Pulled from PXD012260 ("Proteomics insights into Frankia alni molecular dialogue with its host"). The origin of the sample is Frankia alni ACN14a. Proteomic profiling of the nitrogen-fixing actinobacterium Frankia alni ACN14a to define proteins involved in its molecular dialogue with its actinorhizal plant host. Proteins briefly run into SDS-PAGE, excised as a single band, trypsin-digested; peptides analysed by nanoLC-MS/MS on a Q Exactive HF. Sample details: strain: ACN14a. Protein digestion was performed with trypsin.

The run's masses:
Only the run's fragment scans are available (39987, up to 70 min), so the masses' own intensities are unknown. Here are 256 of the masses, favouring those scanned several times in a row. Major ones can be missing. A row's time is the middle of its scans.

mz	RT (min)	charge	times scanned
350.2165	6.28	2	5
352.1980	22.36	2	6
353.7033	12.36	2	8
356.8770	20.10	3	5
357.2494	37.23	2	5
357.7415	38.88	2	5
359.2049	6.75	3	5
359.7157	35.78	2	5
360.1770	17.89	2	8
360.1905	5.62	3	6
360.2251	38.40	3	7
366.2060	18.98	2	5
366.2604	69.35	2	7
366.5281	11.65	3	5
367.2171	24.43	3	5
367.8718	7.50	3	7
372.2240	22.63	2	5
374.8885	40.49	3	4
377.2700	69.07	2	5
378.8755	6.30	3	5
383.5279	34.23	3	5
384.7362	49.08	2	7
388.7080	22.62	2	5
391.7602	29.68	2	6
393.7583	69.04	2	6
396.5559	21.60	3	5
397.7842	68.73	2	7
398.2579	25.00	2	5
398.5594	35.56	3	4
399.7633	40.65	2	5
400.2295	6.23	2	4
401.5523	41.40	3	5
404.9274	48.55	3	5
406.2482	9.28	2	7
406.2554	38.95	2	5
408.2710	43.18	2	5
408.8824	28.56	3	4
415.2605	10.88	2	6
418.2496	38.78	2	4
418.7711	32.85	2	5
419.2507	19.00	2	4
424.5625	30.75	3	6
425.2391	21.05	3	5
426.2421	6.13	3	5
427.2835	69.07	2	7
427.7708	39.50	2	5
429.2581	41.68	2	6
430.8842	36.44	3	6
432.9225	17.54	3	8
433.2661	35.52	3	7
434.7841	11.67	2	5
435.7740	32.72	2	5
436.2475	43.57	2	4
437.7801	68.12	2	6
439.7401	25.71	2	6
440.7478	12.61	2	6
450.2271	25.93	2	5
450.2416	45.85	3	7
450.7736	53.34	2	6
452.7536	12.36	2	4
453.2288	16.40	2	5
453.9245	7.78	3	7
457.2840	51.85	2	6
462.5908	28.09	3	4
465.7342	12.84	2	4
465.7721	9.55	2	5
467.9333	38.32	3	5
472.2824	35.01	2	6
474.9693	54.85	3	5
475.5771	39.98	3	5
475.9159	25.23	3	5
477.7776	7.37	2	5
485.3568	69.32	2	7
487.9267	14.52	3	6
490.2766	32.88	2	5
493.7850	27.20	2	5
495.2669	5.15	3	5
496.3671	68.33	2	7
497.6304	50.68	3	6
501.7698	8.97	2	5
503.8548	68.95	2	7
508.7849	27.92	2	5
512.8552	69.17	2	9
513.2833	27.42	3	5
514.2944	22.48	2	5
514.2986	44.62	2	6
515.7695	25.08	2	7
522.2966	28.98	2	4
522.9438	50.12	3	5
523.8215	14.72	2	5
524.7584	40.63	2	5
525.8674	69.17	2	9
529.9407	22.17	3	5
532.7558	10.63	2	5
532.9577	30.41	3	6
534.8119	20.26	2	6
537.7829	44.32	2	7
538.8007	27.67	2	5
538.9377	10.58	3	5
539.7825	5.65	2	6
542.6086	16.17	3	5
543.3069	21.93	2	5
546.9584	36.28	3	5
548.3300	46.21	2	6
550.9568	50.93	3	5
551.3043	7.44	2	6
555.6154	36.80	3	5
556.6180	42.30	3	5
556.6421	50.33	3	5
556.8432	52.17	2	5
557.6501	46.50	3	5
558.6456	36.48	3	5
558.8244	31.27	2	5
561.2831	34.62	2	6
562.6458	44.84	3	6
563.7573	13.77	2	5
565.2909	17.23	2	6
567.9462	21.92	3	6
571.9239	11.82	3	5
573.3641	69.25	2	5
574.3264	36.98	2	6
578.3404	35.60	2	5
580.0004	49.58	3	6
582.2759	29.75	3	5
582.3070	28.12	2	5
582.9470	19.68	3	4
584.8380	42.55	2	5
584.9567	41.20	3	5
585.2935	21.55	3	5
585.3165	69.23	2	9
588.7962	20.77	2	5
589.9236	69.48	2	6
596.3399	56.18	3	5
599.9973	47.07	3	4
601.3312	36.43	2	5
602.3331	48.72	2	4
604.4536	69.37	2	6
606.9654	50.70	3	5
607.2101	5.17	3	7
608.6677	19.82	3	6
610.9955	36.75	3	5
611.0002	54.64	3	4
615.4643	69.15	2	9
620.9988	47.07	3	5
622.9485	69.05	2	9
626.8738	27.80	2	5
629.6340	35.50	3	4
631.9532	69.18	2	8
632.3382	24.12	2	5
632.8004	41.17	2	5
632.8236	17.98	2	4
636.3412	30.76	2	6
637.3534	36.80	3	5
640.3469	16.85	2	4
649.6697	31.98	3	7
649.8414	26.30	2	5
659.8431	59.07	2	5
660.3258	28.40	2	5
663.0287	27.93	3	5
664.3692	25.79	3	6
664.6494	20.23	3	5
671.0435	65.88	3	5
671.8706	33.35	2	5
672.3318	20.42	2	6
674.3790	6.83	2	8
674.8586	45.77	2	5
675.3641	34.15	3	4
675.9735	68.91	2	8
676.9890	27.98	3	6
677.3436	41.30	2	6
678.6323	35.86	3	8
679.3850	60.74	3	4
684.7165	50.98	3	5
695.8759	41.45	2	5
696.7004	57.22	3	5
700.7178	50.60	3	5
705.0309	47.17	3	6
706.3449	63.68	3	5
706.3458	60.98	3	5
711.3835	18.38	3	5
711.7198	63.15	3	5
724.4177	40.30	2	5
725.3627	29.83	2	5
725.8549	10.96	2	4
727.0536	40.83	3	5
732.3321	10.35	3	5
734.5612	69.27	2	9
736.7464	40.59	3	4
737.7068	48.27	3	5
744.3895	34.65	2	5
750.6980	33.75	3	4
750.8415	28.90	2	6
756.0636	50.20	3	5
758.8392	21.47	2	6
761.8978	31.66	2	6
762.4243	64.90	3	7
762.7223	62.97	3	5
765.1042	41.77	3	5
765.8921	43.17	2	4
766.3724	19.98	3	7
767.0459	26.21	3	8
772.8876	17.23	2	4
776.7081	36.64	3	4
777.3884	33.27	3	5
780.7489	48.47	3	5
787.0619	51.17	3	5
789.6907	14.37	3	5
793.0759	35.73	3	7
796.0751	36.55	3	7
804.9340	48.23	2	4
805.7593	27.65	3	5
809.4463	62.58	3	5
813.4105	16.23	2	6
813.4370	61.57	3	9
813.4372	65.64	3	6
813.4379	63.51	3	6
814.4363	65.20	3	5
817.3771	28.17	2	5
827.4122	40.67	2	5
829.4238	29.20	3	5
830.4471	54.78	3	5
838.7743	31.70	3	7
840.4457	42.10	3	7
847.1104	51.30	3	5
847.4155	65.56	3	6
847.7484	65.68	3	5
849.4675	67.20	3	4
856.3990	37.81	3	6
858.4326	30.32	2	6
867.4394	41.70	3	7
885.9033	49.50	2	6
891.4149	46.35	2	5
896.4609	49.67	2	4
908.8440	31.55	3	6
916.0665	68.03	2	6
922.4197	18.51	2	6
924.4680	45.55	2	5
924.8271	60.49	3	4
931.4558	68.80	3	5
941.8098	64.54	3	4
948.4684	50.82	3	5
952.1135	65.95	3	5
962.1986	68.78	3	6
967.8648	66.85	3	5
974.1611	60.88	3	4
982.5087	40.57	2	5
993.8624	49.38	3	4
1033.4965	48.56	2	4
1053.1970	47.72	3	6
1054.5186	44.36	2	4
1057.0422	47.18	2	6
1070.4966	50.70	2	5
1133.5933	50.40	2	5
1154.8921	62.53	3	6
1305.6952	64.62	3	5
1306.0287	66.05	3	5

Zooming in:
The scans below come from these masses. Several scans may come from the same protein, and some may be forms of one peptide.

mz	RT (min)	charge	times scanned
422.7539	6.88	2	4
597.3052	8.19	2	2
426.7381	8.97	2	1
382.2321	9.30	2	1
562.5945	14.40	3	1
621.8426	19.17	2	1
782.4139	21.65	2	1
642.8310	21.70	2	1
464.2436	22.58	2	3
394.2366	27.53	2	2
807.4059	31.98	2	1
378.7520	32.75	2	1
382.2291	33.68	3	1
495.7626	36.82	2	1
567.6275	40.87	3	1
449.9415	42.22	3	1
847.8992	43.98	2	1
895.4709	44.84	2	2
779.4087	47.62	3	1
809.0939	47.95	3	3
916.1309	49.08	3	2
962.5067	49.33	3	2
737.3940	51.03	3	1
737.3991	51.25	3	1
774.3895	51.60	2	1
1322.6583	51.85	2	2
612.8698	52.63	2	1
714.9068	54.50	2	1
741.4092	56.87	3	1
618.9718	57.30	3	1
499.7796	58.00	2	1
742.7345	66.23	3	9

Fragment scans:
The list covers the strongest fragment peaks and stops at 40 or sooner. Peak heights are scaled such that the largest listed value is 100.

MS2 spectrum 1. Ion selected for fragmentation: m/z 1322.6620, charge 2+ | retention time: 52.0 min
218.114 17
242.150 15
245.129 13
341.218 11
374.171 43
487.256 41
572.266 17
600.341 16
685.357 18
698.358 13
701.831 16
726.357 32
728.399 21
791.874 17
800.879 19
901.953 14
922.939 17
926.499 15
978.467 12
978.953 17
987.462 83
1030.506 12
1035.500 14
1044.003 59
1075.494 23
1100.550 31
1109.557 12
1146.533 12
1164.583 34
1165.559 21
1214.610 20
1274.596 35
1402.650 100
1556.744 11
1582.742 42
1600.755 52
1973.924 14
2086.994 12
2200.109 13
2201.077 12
Peak identities: b13 1402.650, b18^2 987.462, b19^2 1044.003, b15 1600.755, int PFE 374.171, b15-H2O 1582.742, int PFEI 487.256, b12 1274.596, b21^2 1164.583, b7 726.357, b20^2 1100.550, b10 1075.494, int PFEIIQ 728.399, b15^2 800.879, int PTPFEI 685.357, y2 218.114, b15-H2O^2 791.874, b17^2 922.939, b18-NH3^2 978.953, int PFEII 600.341, b13^2 701.831, int IQ 242.150, b19-NH3^2 1035.500, b18 1973.924, b2-H2O 245.129, b19 2086.994, b18-H2O^2 978.467, b11 1146.533, int IQV 341.218
Proposed peptides:
  VYAGPTHPHDAQQPTPFEIIQVAQ, probability 99%

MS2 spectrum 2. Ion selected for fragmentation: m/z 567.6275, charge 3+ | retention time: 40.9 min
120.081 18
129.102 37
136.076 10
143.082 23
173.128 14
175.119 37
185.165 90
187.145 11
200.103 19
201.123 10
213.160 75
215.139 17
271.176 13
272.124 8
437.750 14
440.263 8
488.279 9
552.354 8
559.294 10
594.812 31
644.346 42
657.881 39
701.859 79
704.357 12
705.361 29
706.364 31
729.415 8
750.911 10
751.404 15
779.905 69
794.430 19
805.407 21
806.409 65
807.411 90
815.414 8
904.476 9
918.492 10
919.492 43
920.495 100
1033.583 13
Peak identities: y13^2 701.859, y15^2 779.905, y12^2 644.346, y1 175.119, y11^2 594.812, b2 143.082, b3 200.103, y7^2 437.750, y10^2 559.294, int GVD 272.124
Proposed peptides:
  AAGVDVAAGDRAVELMR, probability 99%

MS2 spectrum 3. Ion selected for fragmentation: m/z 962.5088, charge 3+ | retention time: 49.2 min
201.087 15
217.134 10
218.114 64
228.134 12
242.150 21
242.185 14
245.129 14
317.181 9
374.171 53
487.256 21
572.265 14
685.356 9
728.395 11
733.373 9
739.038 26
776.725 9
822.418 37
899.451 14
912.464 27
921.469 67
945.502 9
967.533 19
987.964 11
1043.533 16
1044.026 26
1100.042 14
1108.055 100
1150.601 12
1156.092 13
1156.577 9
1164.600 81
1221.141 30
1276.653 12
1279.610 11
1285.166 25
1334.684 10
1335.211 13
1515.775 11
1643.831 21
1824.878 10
Relative to scan 1, this peptide measures about 241.20 Da heavier. The peaks in common include that scan's y2. Shifted by that mass, divided by the ion's charge: that scan's b7 to 967.533 (b9 here), b12 to 1515.775 (b14 here), b13 to 1643.831 (b15 here), b13^2 to 822.418 (b15^2 here), b15^2 to 921.469 (b17^2 here).
Peak identities: b20^2 1108.055, b21^2 1164.600, b17^2 921.469, y2 218.114, int PFE 374.171, b15^2 822.418, b22^2 1221.141, b17-H2O^2 912.464, b19^2 13C 1044.026, b23^2 1285.166, b15 1643.831, int IQ 242.150, int PFEI 487.256, b9 967.533, b19^2 1043.533, y2-NH3 201.087, b2 242.185, int PF 245.129, y21^2 1156.092, int QV 228.134, b23-NH3^2 1276.653, int PFEIIQ 728.395, b14 1515.775, int PF-CO 217.134, b24^2 1334.684, b17-NH3 1824.878, b13-H2O^2 685.356, y3 317.181
Proposed peptides:
  LKVYAGPTHPHDAQQPTPFEIIQVAQ, probability 90%

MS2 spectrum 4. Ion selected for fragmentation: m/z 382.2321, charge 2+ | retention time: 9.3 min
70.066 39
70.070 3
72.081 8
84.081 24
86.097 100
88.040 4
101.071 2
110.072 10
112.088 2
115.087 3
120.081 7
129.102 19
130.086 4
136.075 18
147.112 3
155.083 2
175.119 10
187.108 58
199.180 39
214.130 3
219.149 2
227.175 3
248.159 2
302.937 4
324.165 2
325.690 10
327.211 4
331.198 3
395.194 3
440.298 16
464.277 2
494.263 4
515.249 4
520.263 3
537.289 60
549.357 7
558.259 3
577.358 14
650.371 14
Peak identities: imm L/I 86.097, y5 537.289, y2 187.108, a2 199.180, imm P 70.066, b4 440.298, y6 650.371, b5 577.358, y6^2 325.690, imm H 110.072, int IGR 327.211, int GR 214.130, b2 227.175, y5-NH3 520.263, y3 324.165, imm R-NH3 112.088
Proposed peptides:
  LIGRHPA, probability 95%

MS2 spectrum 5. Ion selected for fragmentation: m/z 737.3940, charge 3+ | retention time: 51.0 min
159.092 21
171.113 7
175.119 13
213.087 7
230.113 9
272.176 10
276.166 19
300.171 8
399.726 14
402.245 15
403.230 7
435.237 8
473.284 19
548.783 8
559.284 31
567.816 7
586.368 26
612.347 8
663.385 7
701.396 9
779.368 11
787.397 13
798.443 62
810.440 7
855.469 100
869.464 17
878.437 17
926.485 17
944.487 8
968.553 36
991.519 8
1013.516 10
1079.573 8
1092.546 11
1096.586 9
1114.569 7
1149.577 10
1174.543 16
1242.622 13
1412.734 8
Peak identities: y9 855.469, y8 798.443, y10 968.553, y6 586.368, imm W 159.092, y5 473.284, b8 869.464, b9 926.485, y4 402.245, y8^2 399.726, y1 175.119, b12 1242.622, b10 1013.516, int TQ 230.113, y7 701.396, b14 1412.734, b11-H2O^2 548.783, b6 612.347, b8^2 435.237, int LG 171.113, int PD 213.087, b11 1114.569
Proposed peptides:
  GRPTLSWAGSTQLGPDLAGAVR, probability 99%

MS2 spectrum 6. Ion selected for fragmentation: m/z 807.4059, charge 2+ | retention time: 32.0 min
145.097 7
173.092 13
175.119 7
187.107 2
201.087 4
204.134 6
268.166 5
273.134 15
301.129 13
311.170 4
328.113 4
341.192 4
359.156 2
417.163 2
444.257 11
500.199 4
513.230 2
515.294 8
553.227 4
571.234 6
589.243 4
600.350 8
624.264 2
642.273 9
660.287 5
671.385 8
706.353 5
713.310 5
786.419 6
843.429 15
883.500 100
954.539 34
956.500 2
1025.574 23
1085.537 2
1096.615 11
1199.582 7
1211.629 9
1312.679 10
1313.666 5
Peak identities: y9 883.500, y10 954.539, y11 1025.574, b2 173.092, y12 1096.615, y4 444.257, y14 1312.679, y13 1211.629, b7-H2O 642.273, y5 515.294, y1 175.119, a2 145.097, b6-H2O 571.234, b8-H2O 713.310, b7 660.287, b6 589.243, int AE 201.087, int AAAP 311.170, b5-H2O 500.199, int AETD 417.163, int TDAA 359.156
Proposed peptides:
  TAETDAAAPASLAPTAR, probability 90%

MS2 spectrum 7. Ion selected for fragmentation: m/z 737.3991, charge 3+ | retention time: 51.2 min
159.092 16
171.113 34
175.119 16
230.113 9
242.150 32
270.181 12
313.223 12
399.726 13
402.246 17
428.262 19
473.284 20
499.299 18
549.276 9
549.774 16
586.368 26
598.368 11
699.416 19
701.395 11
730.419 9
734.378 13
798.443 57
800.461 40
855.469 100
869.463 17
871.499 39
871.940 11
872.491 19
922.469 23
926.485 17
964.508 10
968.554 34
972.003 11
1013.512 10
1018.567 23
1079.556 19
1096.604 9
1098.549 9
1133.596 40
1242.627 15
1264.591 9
Same precursor as scan 5 and at about the same time. The peaks in common include scan 5's y4, y5, y6, y7, y8, y8^2, y9 and y10.
Peak identities: y9 855.469, y8 798.443, int LG 171.113, y10 968.554, int QL 242.150, y6 586.368, y5 473.284, b8 869.463, y4 402.246, b9 926.485, imm W 159.092, y1 175.119, b12 1242.627, y8^2 399.726, y7 701.395, b10 1013.512, y11 1096.604, b11-NH3^2 549.276, int TQ 230.113
Proposed peptides:
  GRPTLSWAGSTQLGPDLAGAVR, probability 90%

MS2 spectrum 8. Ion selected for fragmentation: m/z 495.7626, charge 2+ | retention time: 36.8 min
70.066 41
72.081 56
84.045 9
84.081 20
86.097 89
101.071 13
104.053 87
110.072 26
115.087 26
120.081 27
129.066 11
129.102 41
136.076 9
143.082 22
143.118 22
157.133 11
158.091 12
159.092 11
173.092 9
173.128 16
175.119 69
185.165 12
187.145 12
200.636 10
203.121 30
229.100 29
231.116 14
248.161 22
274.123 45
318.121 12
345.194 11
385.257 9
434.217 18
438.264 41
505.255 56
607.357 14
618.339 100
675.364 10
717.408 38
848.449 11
Peak identities: y5 618.339, imm L/I 86.097, imm M 104.053, y1 175.119, imm V 72.081, y4 505.255, b3 274.123, y6 717.408, int MV-CO 203.121, a2 115.087, b2 143.082, y3 434.217, int MV 231.116, y1-NH3 158.091, y2-NH3 318.121, y7 848.449
Proposed peptides:
  AAMVLAVC[Carbamidomethyl]R, probability 99%

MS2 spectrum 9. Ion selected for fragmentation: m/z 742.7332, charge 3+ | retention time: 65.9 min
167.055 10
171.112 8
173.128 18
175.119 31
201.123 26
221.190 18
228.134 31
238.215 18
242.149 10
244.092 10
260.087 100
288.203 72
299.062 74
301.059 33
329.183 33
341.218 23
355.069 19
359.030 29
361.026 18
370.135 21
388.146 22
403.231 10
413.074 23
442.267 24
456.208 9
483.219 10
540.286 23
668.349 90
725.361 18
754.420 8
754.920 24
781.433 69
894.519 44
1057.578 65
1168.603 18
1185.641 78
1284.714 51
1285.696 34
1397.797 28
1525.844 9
Peak identities: -
Proposed peptides: no confident match

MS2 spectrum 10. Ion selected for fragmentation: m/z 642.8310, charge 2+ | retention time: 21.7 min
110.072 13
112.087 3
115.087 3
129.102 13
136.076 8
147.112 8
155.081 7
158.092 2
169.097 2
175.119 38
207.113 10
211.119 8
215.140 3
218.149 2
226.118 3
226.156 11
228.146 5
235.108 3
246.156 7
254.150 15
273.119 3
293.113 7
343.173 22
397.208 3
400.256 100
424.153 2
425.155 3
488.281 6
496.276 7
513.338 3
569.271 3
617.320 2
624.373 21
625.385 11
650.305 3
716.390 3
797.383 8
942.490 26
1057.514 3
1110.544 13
Peak identities: y1 175.119, y8 942.490, b3 343.173, b10 1110.544, b2-NH3 211.119, b7 797.383, y4 488.281, b2 228.146, imm R-NH3 112.087, y2-NH3 273.119, y9 1057.514, y6 716.390, b5 569.271, y1-NH3 158.092, y5 617.320
Proposed peptides:
  ARDPEVEVVDR, probability 99%

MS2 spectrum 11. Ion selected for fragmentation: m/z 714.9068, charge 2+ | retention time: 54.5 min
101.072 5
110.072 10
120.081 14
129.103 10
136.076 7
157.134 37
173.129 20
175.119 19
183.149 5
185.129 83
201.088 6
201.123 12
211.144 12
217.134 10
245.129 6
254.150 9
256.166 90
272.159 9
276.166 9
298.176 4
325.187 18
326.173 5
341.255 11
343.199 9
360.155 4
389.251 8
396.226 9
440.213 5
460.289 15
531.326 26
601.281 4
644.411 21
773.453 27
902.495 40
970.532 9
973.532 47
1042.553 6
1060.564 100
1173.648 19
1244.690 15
Peak identities: y10 1060.564, b3 256.166, b2 185.129, y9 973.532, y8 902.495, a2 157.134, y7 773.453, y5 531.326, y6 644.411, int LS-CO 173.129, y11 1173.648, y1 175.119, y4 460.289, y12 1244.690, int LS 201.123, int ALS-H2O 254.150, y2 276.166, int AALS 343.199, int ALS 272.159, y3 389.251, y10-H2O 1042.553, int AE 201.088
Proposed peptides:
  LAALSAEEIAALTR, probability 99%

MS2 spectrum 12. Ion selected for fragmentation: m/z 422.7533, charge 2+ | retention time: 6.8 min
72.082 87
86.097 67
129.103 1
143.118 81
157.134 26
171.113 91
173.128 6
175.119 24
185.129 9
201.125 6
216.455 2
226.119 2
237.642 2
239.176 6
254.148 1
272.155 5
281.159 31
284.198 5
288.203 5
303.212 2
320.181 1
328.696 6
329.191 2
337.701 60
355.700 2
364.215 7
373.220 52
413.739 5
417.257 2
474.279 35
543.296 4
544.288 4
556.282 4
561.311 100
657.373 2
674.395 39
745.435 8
Peak identities: y5 561.311, b2 171.113, imm V 72.082, a2 143.118, imm L/I 86.097, y6^2 337.701, y7^2 373.220, y6 674.395, y4 474.279, y5^2 281.159, int AL-CO 157.134, y1 175.119, int AL 185.129, y7 745.435, y7-H2O^2 364.215, int LS 201.125, y6-H2O^2 328.696, int LS-CO 173.128, b3 284.198, y5-H2O^2 272.155, y5-NH3 544.288, y5-H2O 543.296, y6-NH3 657.373, y3 417.257, y2 303.212, y6-NH3^2 329.191, y4^2 237.642
Proposed peptides:
  VALSGNKR, probability 99%

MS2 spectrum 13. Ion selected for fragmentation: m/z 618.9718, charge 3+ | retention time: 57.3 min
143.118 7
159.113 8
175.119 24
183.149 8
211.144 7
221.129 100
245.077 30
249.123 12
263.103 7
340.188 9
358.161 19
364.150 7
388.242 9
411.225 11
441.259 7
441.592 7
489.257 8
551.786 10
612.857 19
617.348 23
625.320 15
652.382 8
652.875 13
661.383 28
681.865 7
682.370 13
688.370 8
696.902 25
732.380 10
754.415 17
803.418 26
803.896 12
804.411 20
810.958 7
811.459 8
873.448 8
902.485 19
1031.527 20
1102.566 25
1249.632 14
Peak identities: a2 221.129, int DE 245.077, y6 803.418, y9 1102.566, y1 175.119, y4 617.348, y8 1031.527, int DEL 358.161, y7 902.485, y10^2 625.320, y10 1249.632, y13^2 803.896, b2 249.123, y9^2 551.786, y5 732.380, y3 489.257, y11^2 681.865, b3 364.150, int FD 263.103
Proposed peptides:
  TFDELFAEVADKWQR, probability 99%

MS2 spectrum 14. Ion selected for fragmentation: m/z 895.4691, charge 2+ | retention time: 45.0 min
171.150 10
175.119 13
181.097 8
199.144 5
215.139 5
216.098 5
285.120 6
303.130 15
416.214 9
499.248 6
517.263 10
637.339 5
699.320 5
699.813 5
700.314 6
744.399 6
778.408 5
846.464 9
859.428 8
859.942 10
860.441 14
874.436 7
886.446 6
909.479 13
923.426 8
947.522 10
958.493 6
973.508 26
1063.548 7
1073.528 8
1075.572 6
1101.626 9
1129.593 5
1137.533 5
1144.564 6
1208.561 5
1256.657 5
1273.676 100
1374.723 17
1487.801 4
Peak identities: y12 1273.676, y13 1374.723, b3 303.130, y1 175.119, b5 517.263, y9 947.522, y8 846.464, b4 416.214, b5-H2O 499.248, y10 1075.572, b3-H2O 285.120, y14^2 744.399, int SQ 216.098, int LT 215.139, y12^2 637.339, y12-NH3 1256.657, y14 1487.801
Proposed peptides:
  SSQLTPTQTSALASLER, probability 90%

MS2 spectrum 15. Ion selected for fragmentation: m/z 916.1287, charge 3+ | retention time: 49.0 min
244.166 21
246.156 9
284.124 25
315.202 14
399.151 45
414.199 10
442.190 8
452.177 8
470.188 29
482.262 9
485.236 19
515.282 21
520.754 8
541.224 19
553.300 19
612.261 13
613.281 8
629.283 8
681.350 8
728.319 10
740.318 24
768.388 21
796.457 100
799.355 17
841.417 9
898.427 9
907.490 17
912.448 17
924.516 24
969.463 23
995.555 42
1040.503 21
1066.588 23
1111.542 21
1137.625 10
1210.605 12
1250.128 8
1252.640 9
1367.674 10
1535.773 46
Peak identities: -
Proposed peptides: unidentified

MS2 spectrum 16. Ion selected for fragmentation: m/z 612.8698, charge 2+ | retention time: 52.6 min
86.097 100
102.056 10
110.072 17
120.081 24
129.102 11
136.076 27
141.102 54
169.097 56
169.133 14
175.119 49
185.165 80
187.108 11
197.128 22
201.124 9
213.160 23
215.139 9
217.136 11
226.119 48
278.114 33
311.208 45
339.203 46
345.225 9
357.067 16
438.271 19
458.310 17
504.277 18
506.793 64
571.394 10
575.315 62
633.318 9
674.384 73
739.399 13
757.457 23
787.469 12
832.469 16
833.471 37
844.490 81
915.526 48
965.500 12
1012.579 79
Peak identities: imm L/I 86.097, y8 844.490, a2 185.165, y10 1012.579, y6 674.384, y10^2 506.793, y5 575.315, int PA 169.097, int PA-CO 141.102, y1 175.119, y9 915.526, int PAG 226.119, int IPAG 339.203, b2 213.160, int TL-H2O 197.128, b5 438.271, y4 504.277, y7 787.469, int TL 215.139
Proposed peptides:
  VIPAGLVATLDR, probability 99%
Likely also present: KPAVIDDPELGEIIAVR, 3+, precursor 612.35. Ions: y3 345.225, y4 458.310, y5 571.394, b7 739.399, y7 757.457, b9 965.500

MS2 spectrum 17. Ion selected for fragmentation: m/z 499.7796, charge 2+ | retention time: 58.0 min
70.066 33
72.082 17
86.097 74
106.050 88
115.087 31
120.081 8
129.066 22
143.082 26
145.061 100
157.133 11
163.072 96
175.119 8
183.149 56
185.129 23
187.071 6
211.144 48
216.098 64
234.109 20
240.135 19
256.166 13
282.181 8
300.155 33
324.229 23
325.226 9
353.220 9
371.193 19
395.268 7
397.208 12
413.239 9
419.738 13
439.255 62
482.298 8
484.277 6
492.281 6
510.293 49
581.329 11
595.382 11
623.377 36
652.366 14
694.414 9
Peak identities: y2-H2O 145.061, y2 163.072, y1 106.050, imm L/I 86.097, y3-H2O 216.098, int PILD 439.255, int PI-CO 183.149, int PILDA 510.293, int PI 211.144, int PILDAL 623.377, int LDA 300.155, imm P 70.066, a2 115.087, b2 143.082, int PIL 324.229, int AL 185.129, int AG 129.066, y3 234.109, b3 240.135, int DALA 371.193, b7 652.366, int ALA 256.166, b6 581.329, int AL-CO 157.133, b4 353.220, int ILDA 413.239, a4 325.226, int API 282.181, int APIL 395.268, int DA 187.071
Proposed peptides:
  AAPILDALAGS, probability 99%

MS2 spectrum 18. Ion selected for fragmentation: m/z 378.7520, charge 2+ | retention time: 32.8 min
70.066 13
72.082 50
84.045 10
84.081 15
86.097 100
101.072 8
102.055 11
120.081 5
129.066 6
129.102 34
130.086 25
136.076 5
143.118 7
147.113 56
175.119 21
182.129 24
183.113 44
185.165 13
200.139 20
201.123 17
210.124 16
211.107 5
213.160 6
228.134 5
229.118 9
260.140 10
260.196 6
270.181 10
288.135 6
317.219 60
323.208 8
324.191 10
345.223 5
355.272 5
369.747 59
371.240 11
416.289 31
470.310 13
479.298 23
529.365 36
Peak identities: imm L/I 86.097, y3 317.219, precursor-H2O^2 369.747, y1 147.113, imm V 72.082, y5 529.365, y1-H2O 129.102, y4 416.289, y1-NH3 130.086, b5-H2O 479.298, a2 200.139, b2-H2O 210.124, imm K-NH3 84.081, int VL-CO 185.165, b3-NH3 324.191, imm Q-NH3 84.045, int LVG 270.181, a1 101.072, b3-H2O 323.208, y2 260.196, int VL 213.160, b2-NH3 211.107, b2 228.134
Proposed peptides:
  QVLVGLK, probability 99%

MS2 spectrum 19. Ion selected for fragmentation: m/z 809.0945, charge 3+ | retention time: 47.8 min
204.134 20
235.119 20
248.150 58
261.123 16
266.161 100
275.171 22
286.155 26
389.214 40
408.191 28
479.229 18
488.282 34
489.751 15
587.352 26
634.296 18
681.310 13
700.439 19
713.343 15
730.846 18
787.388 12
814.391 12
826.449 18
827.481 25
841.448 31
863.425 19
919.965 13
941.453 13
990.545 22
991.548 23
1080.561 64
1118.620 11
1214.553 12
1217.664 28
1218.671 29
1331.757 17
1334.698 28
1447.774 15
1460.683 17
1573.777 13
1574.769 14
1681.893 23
Peak identities: b2 266.161, y20^2 1080.561, b2-H2O 248.150, y4 389.214, y5 488.282, y13 1334.698, int PYF 408.191, y6 587.352, y16 1681.893, y3 275.171, y2 204.134, int PH 235.119, b15^2 863.425, y7 700.439, int PYFA 479.229, int PY 261.123, b8^2 489.751, int PYFAPH 713.343, y14 1447.774, b16^2 919.965, y11 1118.620
Proposed peptides:
  HKPYFAPHIDTGDFVIVVNAGK, probability 99%

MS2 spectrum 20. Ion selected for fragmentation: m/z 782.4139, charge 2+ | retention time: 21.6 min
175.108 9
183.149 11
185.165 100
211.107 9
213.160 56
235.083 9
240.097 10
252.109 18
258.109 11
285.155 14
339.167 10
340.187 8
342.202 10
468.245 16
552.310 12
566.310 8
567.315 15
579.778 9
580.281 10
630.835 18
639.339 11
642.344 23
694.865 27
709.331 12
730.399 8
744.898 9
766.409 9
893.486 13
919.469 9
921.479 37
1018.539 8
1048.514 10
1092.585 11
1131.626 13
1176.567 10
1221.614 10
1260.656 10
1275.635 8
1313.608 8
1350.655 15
Peak identities: -
Proposed peptides: no confident match

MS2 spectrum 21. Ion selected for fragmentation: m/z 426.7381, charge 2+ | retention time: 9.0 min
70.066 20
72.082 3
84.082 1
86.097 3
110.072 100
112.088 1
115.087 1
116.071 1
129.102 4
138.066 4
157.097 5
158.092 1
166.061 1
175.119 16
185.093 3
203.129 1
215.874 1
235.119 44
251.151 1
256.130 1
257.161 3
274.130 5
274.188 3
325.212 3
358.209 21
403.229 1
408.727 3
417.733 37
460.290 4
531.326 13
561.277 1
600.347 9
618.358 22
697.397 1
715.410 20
Peak identities: imm H 110.072, b2 235.119, precursor-H2O^2 417.733, y6 618.358, y7^2 358.209, imm P 70.066, y7 715.410, y1 175.119, y5 531.326, y6-H2O 600.347, int PS-CO 157.097, y4 460.290, imm V 72.082, int PS 185.093, y2 274.188, y2-NH3 257.161, y1-NH3 158.092, imm R-NH3 112.088, int PSA 256.130, b6-H2O 561.277, y7-H2O 697.397
Proposed peptides:
  HPSASVVR, probability 99%

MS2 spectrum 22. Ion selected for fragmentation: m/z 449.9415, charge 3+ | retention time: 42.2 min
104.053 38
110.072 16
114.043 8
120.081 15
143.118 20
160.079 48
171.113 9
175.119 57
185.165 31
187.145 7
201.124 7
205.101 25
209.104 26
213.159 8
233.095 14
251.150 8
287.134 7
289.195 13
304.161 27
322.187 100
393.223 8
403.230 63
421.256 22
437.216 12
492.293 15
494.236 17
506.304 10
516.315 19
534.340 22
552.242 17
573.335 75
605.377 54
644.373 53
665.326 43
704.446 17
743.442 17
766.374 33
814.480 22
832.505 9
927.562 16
Peak identities: int IAH 322.187, y5 573.335, y3 403.230, y1 175.119, b6 605.377, y6 644.373, a2 185.165, y2 304.161, int AH 209.104, b5 534.340, b4 421.256, y8 814.480, int AV-CO 143.118, y4 516.315, y7 743.442, b7 704.446, imm H 110.072, y9 927.562, int AV 171.113, b9 832.505, int AHLA 393.223, b2 213.159, int HL 251.150, y2-NH3 287.134
Proposed peptides:
  VIAHLAVAGLVER, probability 99%

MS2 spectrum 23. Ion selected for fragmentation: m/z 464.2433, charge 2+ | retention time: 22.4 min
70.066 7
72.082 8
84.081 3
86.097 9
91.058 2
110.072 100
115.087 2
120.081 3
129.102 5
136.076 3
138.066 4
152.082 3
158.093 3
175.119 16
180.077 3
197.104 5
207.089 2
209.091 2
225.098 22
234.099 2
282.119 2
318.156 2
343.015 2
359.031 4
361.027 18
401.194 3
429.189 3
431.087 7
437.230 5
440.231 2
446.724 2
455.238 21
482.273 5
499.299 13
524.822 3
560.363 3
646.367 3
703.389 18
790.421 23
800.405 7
Peak identities: imm H 110.072, y8 790.421, b2 225.098, precursor-H2O^2 455.238, y7 703.389, y1 175.119, y5 499.299, imm L/I 86.097, imm P 70.066, a2 197.104, y5-NH3 482.273, b4 429.189, y1-NH3 158.093, imm F 120.081, y6 646.367, a4 401.194, b3 282.119, b2-H2O 207.089
Proposed peptides:
  HSGFPGGLR, probability 99%

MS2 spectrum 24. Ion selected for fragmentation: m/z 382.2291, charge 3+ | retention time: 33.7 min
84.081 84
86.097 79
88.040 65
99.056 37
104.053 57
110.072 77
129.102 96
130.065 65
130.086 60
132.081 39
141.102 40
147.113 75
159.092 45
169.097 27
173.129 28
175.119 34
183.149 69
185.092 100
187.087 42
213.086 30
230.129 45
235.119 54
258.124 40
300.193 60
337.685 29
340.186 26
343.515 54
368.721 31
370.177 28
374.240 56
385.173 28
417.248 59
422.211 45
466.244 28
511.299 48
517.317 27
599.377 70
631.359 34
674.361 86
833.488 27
Peak identities: y1-H2O 129.102, imm K-NH3 84.081, imm L/I 86.097, imm H 110.072, y1 147.113, y5 599.377, y1-NH3 130.086, y5^2 300.193, y7^2 417.248, y6^2 368.721, y7 833.488, int PEI 340.186
Proposed peptides:
  TPLPHPEILK, probability 90%

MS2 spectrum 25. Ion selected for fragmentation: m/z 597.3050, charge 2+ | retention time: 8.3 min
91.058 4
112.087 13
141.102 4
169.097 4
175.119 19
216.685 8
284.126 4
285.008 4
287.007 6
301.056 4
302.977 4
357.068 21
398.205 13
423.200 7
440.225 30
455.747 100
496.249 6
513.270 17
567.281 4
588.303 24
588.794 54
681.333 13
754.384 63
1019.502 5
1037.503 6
Peak identities: y9^2 455.747, y8 754.384, precursor-NH3^2 588.794, b4 440.225, precursor-H2O^2 588.303, y1 175.119, b7 681.333, imm R-NH3 112.087, b4-NH3 423.200, y5-NH3 496.249, a2 141.102, b3 284.126, b2 169.097
Proposed peptides:
  PADRPGSPPSGR, probability 90%

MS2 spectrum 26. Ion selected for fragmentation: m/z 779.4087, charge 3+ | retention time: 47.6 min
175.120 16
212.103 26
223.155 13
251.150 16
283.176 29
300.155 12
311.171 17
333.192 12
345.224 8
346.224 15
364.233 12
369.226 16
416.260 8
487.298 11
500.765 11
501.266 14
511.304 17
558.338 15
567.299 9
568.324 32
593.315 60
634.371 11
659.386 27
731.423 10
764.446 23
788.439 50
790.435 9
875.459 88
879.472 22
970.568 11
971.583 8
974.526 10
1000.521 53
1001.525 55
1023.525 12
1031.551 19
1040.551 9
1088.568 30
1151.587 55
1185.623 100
Peak identities: y13 1185.623, y9 875.459, y13^2 593.315, b11 1151.587, b5 568.324, y12 1088.568, y7 659.386, int PGG 212.103, b7 764.446, b8 879.472, y11 1031.551, int PGGV 311.171, b4 511.304, b2 251.150, y1 175.120, y6 558.338, b3-H2O 346.224, a2 223.155, b6^2 333.192, b3 364.233, b10 1023.525, y5 487.298, y10 974.526, y3 345.224, y4 416.260
Proposed peptides:
  HILFGPVDSGQPGGVSETAAAGLR, probability 99%

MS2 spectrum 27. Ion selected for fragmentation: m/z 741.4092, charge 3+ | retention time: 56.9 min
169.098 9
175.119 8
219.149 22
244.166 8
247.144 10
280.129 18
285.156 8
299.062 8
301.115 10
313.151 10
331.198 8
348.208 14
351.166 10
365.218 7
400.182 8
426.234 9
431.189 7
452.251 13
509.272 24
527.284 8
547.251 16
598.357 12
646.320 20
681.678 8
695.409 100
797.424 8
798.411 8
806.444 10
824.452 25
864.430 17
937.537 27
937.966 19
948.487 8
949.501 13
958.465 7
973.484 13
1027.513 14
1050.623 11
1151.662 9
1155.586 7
Peak identities: y7 695.409, y9 937.537, y8 824.452, a2 219.149, b7 646.320, b6 547.251, y7^2 348.208, int PPVAS 452.251, y6 598.357, y10 1050.623, b2 247.144, int PTN 313.151, y8-H2O 806.444, int DGGA 301.115, int PTNL 426.234, y11 1151.662, y2 244.166, y3 331.198, int GGAV 285.156, int PTNLT 527.284, int PPVA 365.218, b10 958.465
Proposed peptides:
  VFDGGAVPTNLTLLEPPVASPK, probability 99%

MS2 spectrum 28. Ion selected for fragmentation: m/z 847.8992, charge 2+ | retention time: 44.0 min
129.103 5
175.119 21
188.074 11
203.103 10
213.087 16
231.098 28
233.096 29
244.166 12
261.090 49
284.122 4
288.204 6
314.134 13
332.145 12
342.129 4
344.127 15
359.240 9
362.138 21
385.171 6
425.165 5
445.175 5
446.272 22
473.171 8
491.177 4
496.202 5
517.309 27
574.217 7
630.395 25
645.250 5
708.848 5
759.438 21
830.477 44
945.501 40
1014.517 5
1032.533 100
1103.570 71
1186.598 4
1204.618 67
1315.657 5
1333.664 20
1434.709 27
Peak identities: y10 1032.533, y11 1103.570, y12 1204.618, b2 261.090, y8 830.477, y9 945.501, a2 233.096, int ET 231.098, y14 1434.709, y5 517.309, y6 630.395, y4 446.272, b3 362.138, y1 175.119, y7 759.438, y13 1333.664, int ET-H2O 213.087, b3-H2O 344.127, int TET-H2O 314.134, int TET 332.145, int ET-CO 203.103, y3 359.240, b4-H2O 473.171, b5-H2O 574.217, y2 288.204, y13-H2O 1315.657, b6-H2O 645.250, y10-H2O 1014.517, y14-H2O^2 708.848, y12-H2O 1186.598, b4 491.177
Proposed peptides:
  METETASDAELASALR, probability 99%

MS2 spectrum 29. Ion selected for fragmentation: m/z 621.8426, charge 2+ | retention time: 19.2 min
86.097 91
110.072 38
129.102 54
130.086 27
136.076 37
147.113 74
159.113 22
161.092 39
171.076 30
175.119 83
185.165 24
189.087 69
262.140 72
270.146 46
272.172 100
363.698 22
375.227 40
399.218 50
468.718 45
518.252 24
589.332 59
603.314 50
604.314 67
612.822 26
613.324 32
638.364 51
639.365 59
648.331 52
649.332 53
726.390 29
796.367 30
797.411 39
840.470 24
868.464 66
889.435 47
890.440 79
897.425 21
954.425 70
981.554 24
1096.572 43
Peak identities: imm L/I 86.097, y1 147.113, y2 262.140, b10 868.464, y1-H2O 129.102, b9^2 399.218, b12 1096.572, y3 375.227, precursor-NH3^2 613.324, b8 726.390, y1-NH3 130.086, b11 981.554, a10 840.470, b8^2 363.698
Proposed peptides:
  RAPGSGTVAALDK, probability 90%

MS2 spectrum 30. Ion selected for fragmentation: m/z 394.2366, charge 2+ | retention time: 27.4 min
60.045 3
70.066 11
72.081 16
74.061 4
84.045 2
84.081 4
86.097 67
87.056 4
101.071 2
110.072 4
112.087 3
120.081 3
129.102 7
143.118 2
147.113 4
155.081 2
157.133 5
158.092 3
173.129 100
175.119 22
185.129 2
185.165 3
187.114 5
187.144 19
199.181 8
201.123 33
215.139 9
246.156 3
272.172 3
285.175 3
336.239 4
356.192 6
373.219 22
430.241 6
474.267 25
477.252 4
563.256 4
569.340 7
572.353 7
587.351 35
Peak identities: a2 173.129, imm L/I 86.097, y5 587.351, b2 201.123, y4 474.267, y3 373.219, y1 175.119, int LT-CO 187.144, imm P 70.066, int LT 215.139, y5-H2O 569.340, y3-NH3 356.192, imm T 74.061, imm R-NH3 112.087, y5-H2O^2 285.175, a1 60.045, y1-NH3 158.092
Proposed peptides:
  SLLTPTR, probability 98%

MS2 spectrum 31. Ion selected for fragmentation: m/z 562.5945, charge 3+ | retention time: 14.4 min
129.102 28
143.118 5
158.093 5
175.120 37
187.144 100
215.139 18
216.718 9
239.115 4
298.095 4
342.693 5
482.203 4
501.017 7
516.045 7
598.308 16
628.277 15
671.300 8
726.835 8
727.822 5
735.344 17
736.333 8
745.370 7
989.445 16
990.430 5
Peak identities: -
Proposed peptides: no peptide assigned

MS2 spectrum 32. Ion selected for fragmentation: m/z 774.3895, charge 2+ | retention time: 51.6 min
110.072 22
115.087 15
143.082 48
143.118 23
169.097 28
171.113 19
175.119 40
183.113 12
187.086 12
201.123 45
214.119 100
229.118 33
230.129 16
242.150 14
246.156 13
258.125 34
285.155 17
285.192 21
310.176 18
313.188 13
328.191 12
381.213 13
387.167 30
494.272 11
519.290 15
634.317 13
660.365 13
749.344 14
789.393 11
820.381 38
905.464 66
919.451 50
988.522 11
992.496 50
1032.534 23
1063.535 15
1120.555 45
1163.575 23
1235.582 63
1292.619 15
Peak identities: b3 214.119, y7 905.464, y11 1235.582, y8 992.496, b2 143.082, y10 1120.555, y1 175.119, int AV-CO 143.118, a4 285.192, int AV 171.113, a2 115.087, y9 1063.535, int AAV 242.150, b4 313.188, y4 494.272
Proposed peptides:
  AAAVDGASPWQAFTR, probability 90%

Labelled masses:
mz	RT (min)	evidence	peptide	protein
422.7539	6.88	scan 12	VALSGNKR	rplM
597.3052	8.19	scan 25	PADRPGSPPSGR	hisE
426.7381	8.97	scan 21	HPSASVVR	DUF742 domain-containing protein (Q0RTE1)
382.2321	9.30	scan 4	LIGRHPA	purM
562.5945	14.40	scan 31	no label	-
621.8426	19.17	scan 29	RAPGSGTVAALDK	hisE
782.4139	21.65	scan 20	no label	-
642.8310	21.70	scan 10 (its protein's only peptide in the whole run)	ARDPEVEVVDR	DNA-directed DNA polymerase (Q0RP85) (rests on one peptide)
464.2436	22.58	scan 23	HSGFPGGLR	rplM
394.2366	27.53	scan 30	SLLTPTR	purM
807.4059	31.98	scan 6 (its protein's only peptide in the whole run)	TAETDAAAPASLAPTAR	Uncharacterized protein (Q0RSB8) (rests on one peptide)
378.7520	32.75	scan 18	QVLVGLK	DUF742 domain-containing protein (Q0RTE1)
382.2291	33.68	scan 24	TPLPHPEILK	DUF742 domain-containing protein (Q0RTE1)
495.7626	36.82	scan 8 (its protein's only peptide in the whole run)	AAMVLAVC[Carbamidomethyl]R	DUF2344 domain-containing protein (Q0RPG1) (rests on one peptide)
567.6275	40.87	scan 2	AAGVDVAAGDRAVELMR	purM
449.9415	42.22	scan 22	VIAHLAVAGLVER	MarR-family transcriptional regulator (Q0RUE5)
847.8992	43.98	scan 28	METETASDAELASALR	MarR-family transcriptional regulator (Q0RUE5)
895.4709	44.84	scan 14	SSQLTPTQTSALASLER	MarR-family transcriptional regulator (Q0RUE5)
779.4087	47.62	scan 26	HILFGPVDSGQPGGVSETAAAGLR	purM
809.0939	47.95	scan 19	HKPYFAPHIDTGDFVIVVNAGK	rplM
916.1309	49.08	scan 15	no label	-
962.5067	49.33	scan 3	LKVYAGPTHPHDAQQPTPFEIIQVAQ	rplM
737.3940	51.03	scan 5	GRPTLSWAGSTQLGPDLAGAVR	Secreted protein (Partial) (Q0RJH4)
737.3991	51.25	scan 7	GRPTLSWAGSTQLGPDLAGAVR	Secreted protein (Partial) (Q0RJH4)
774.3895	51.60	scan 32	AAAVDGASPWQAFTR	Sugar transport protein (ABC superfamily, membrane) (Q0RJA6)
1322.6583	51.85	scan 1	VYAGPTHPHDAQQPTPFEIIQVAQ	rplM
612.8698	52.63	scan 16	VIPAGLVATLDR	purM
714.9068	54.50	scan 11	LAALSAEEIAALTR	MarR-family transcriptional regulator (Q0RUE5)
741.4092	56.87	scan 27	VFDGGAVPTNLTLLEPPVASPK	Secreted protein (Partial) (Q0RJH4)
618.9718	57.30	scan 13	TFDELFAEVADKWQR	hisE
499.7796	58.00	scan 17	AAPILDALAGS	MarR-family transcriptional regulator (Q0RUE5)
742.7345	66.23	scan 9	no label	-

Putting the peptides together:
- Scans 1, 3, 12, 19 and 23: 5 peptides of Large ribosomal subunit protein uL13 (rplM, Q0RRN9). These scans cover residues 27-56, 64-72 and 109-134 of its 134 residues.
- Scans 2, 4, 16, 26 and 30: 5 peptides of Phosphoribosylformylglycinamidine cyclo-ligase (purM, Q0RUD2). These scans cover residues 25-41, 214-237, 250-256, 289-300 and 402-408 of its 408 residues.
- Scans 5, 7 and 27: 2 peptides of Secreted protein (Partial) (FRAAL3695, Q0RJH4). These scans cover residues 97-118 and 163-184 of its 214 residues.
- Scans 11, 14, 17, 22 and 28: 5 peptides of MarR-family transcriptional regulator (FRAAL0115, Q0RUE5). These scans cover residues 62-77, 92-108, 131-143 and 180-204 of its 204 residues.
- Scans 13, 25 and 29: 3 peptides of Phosphoribosyl-ATP pyrophosphatase (hisE, Q0RBH2). These scans cover residues 3-14 and 54-81 of its 138 residues.
- Scans 18, 21 and 24: 3 peptides of DUF742 domain-containing protein (FRAAL0485, Q0RTE1). These scans cover residues 93-117 of its 119 residues.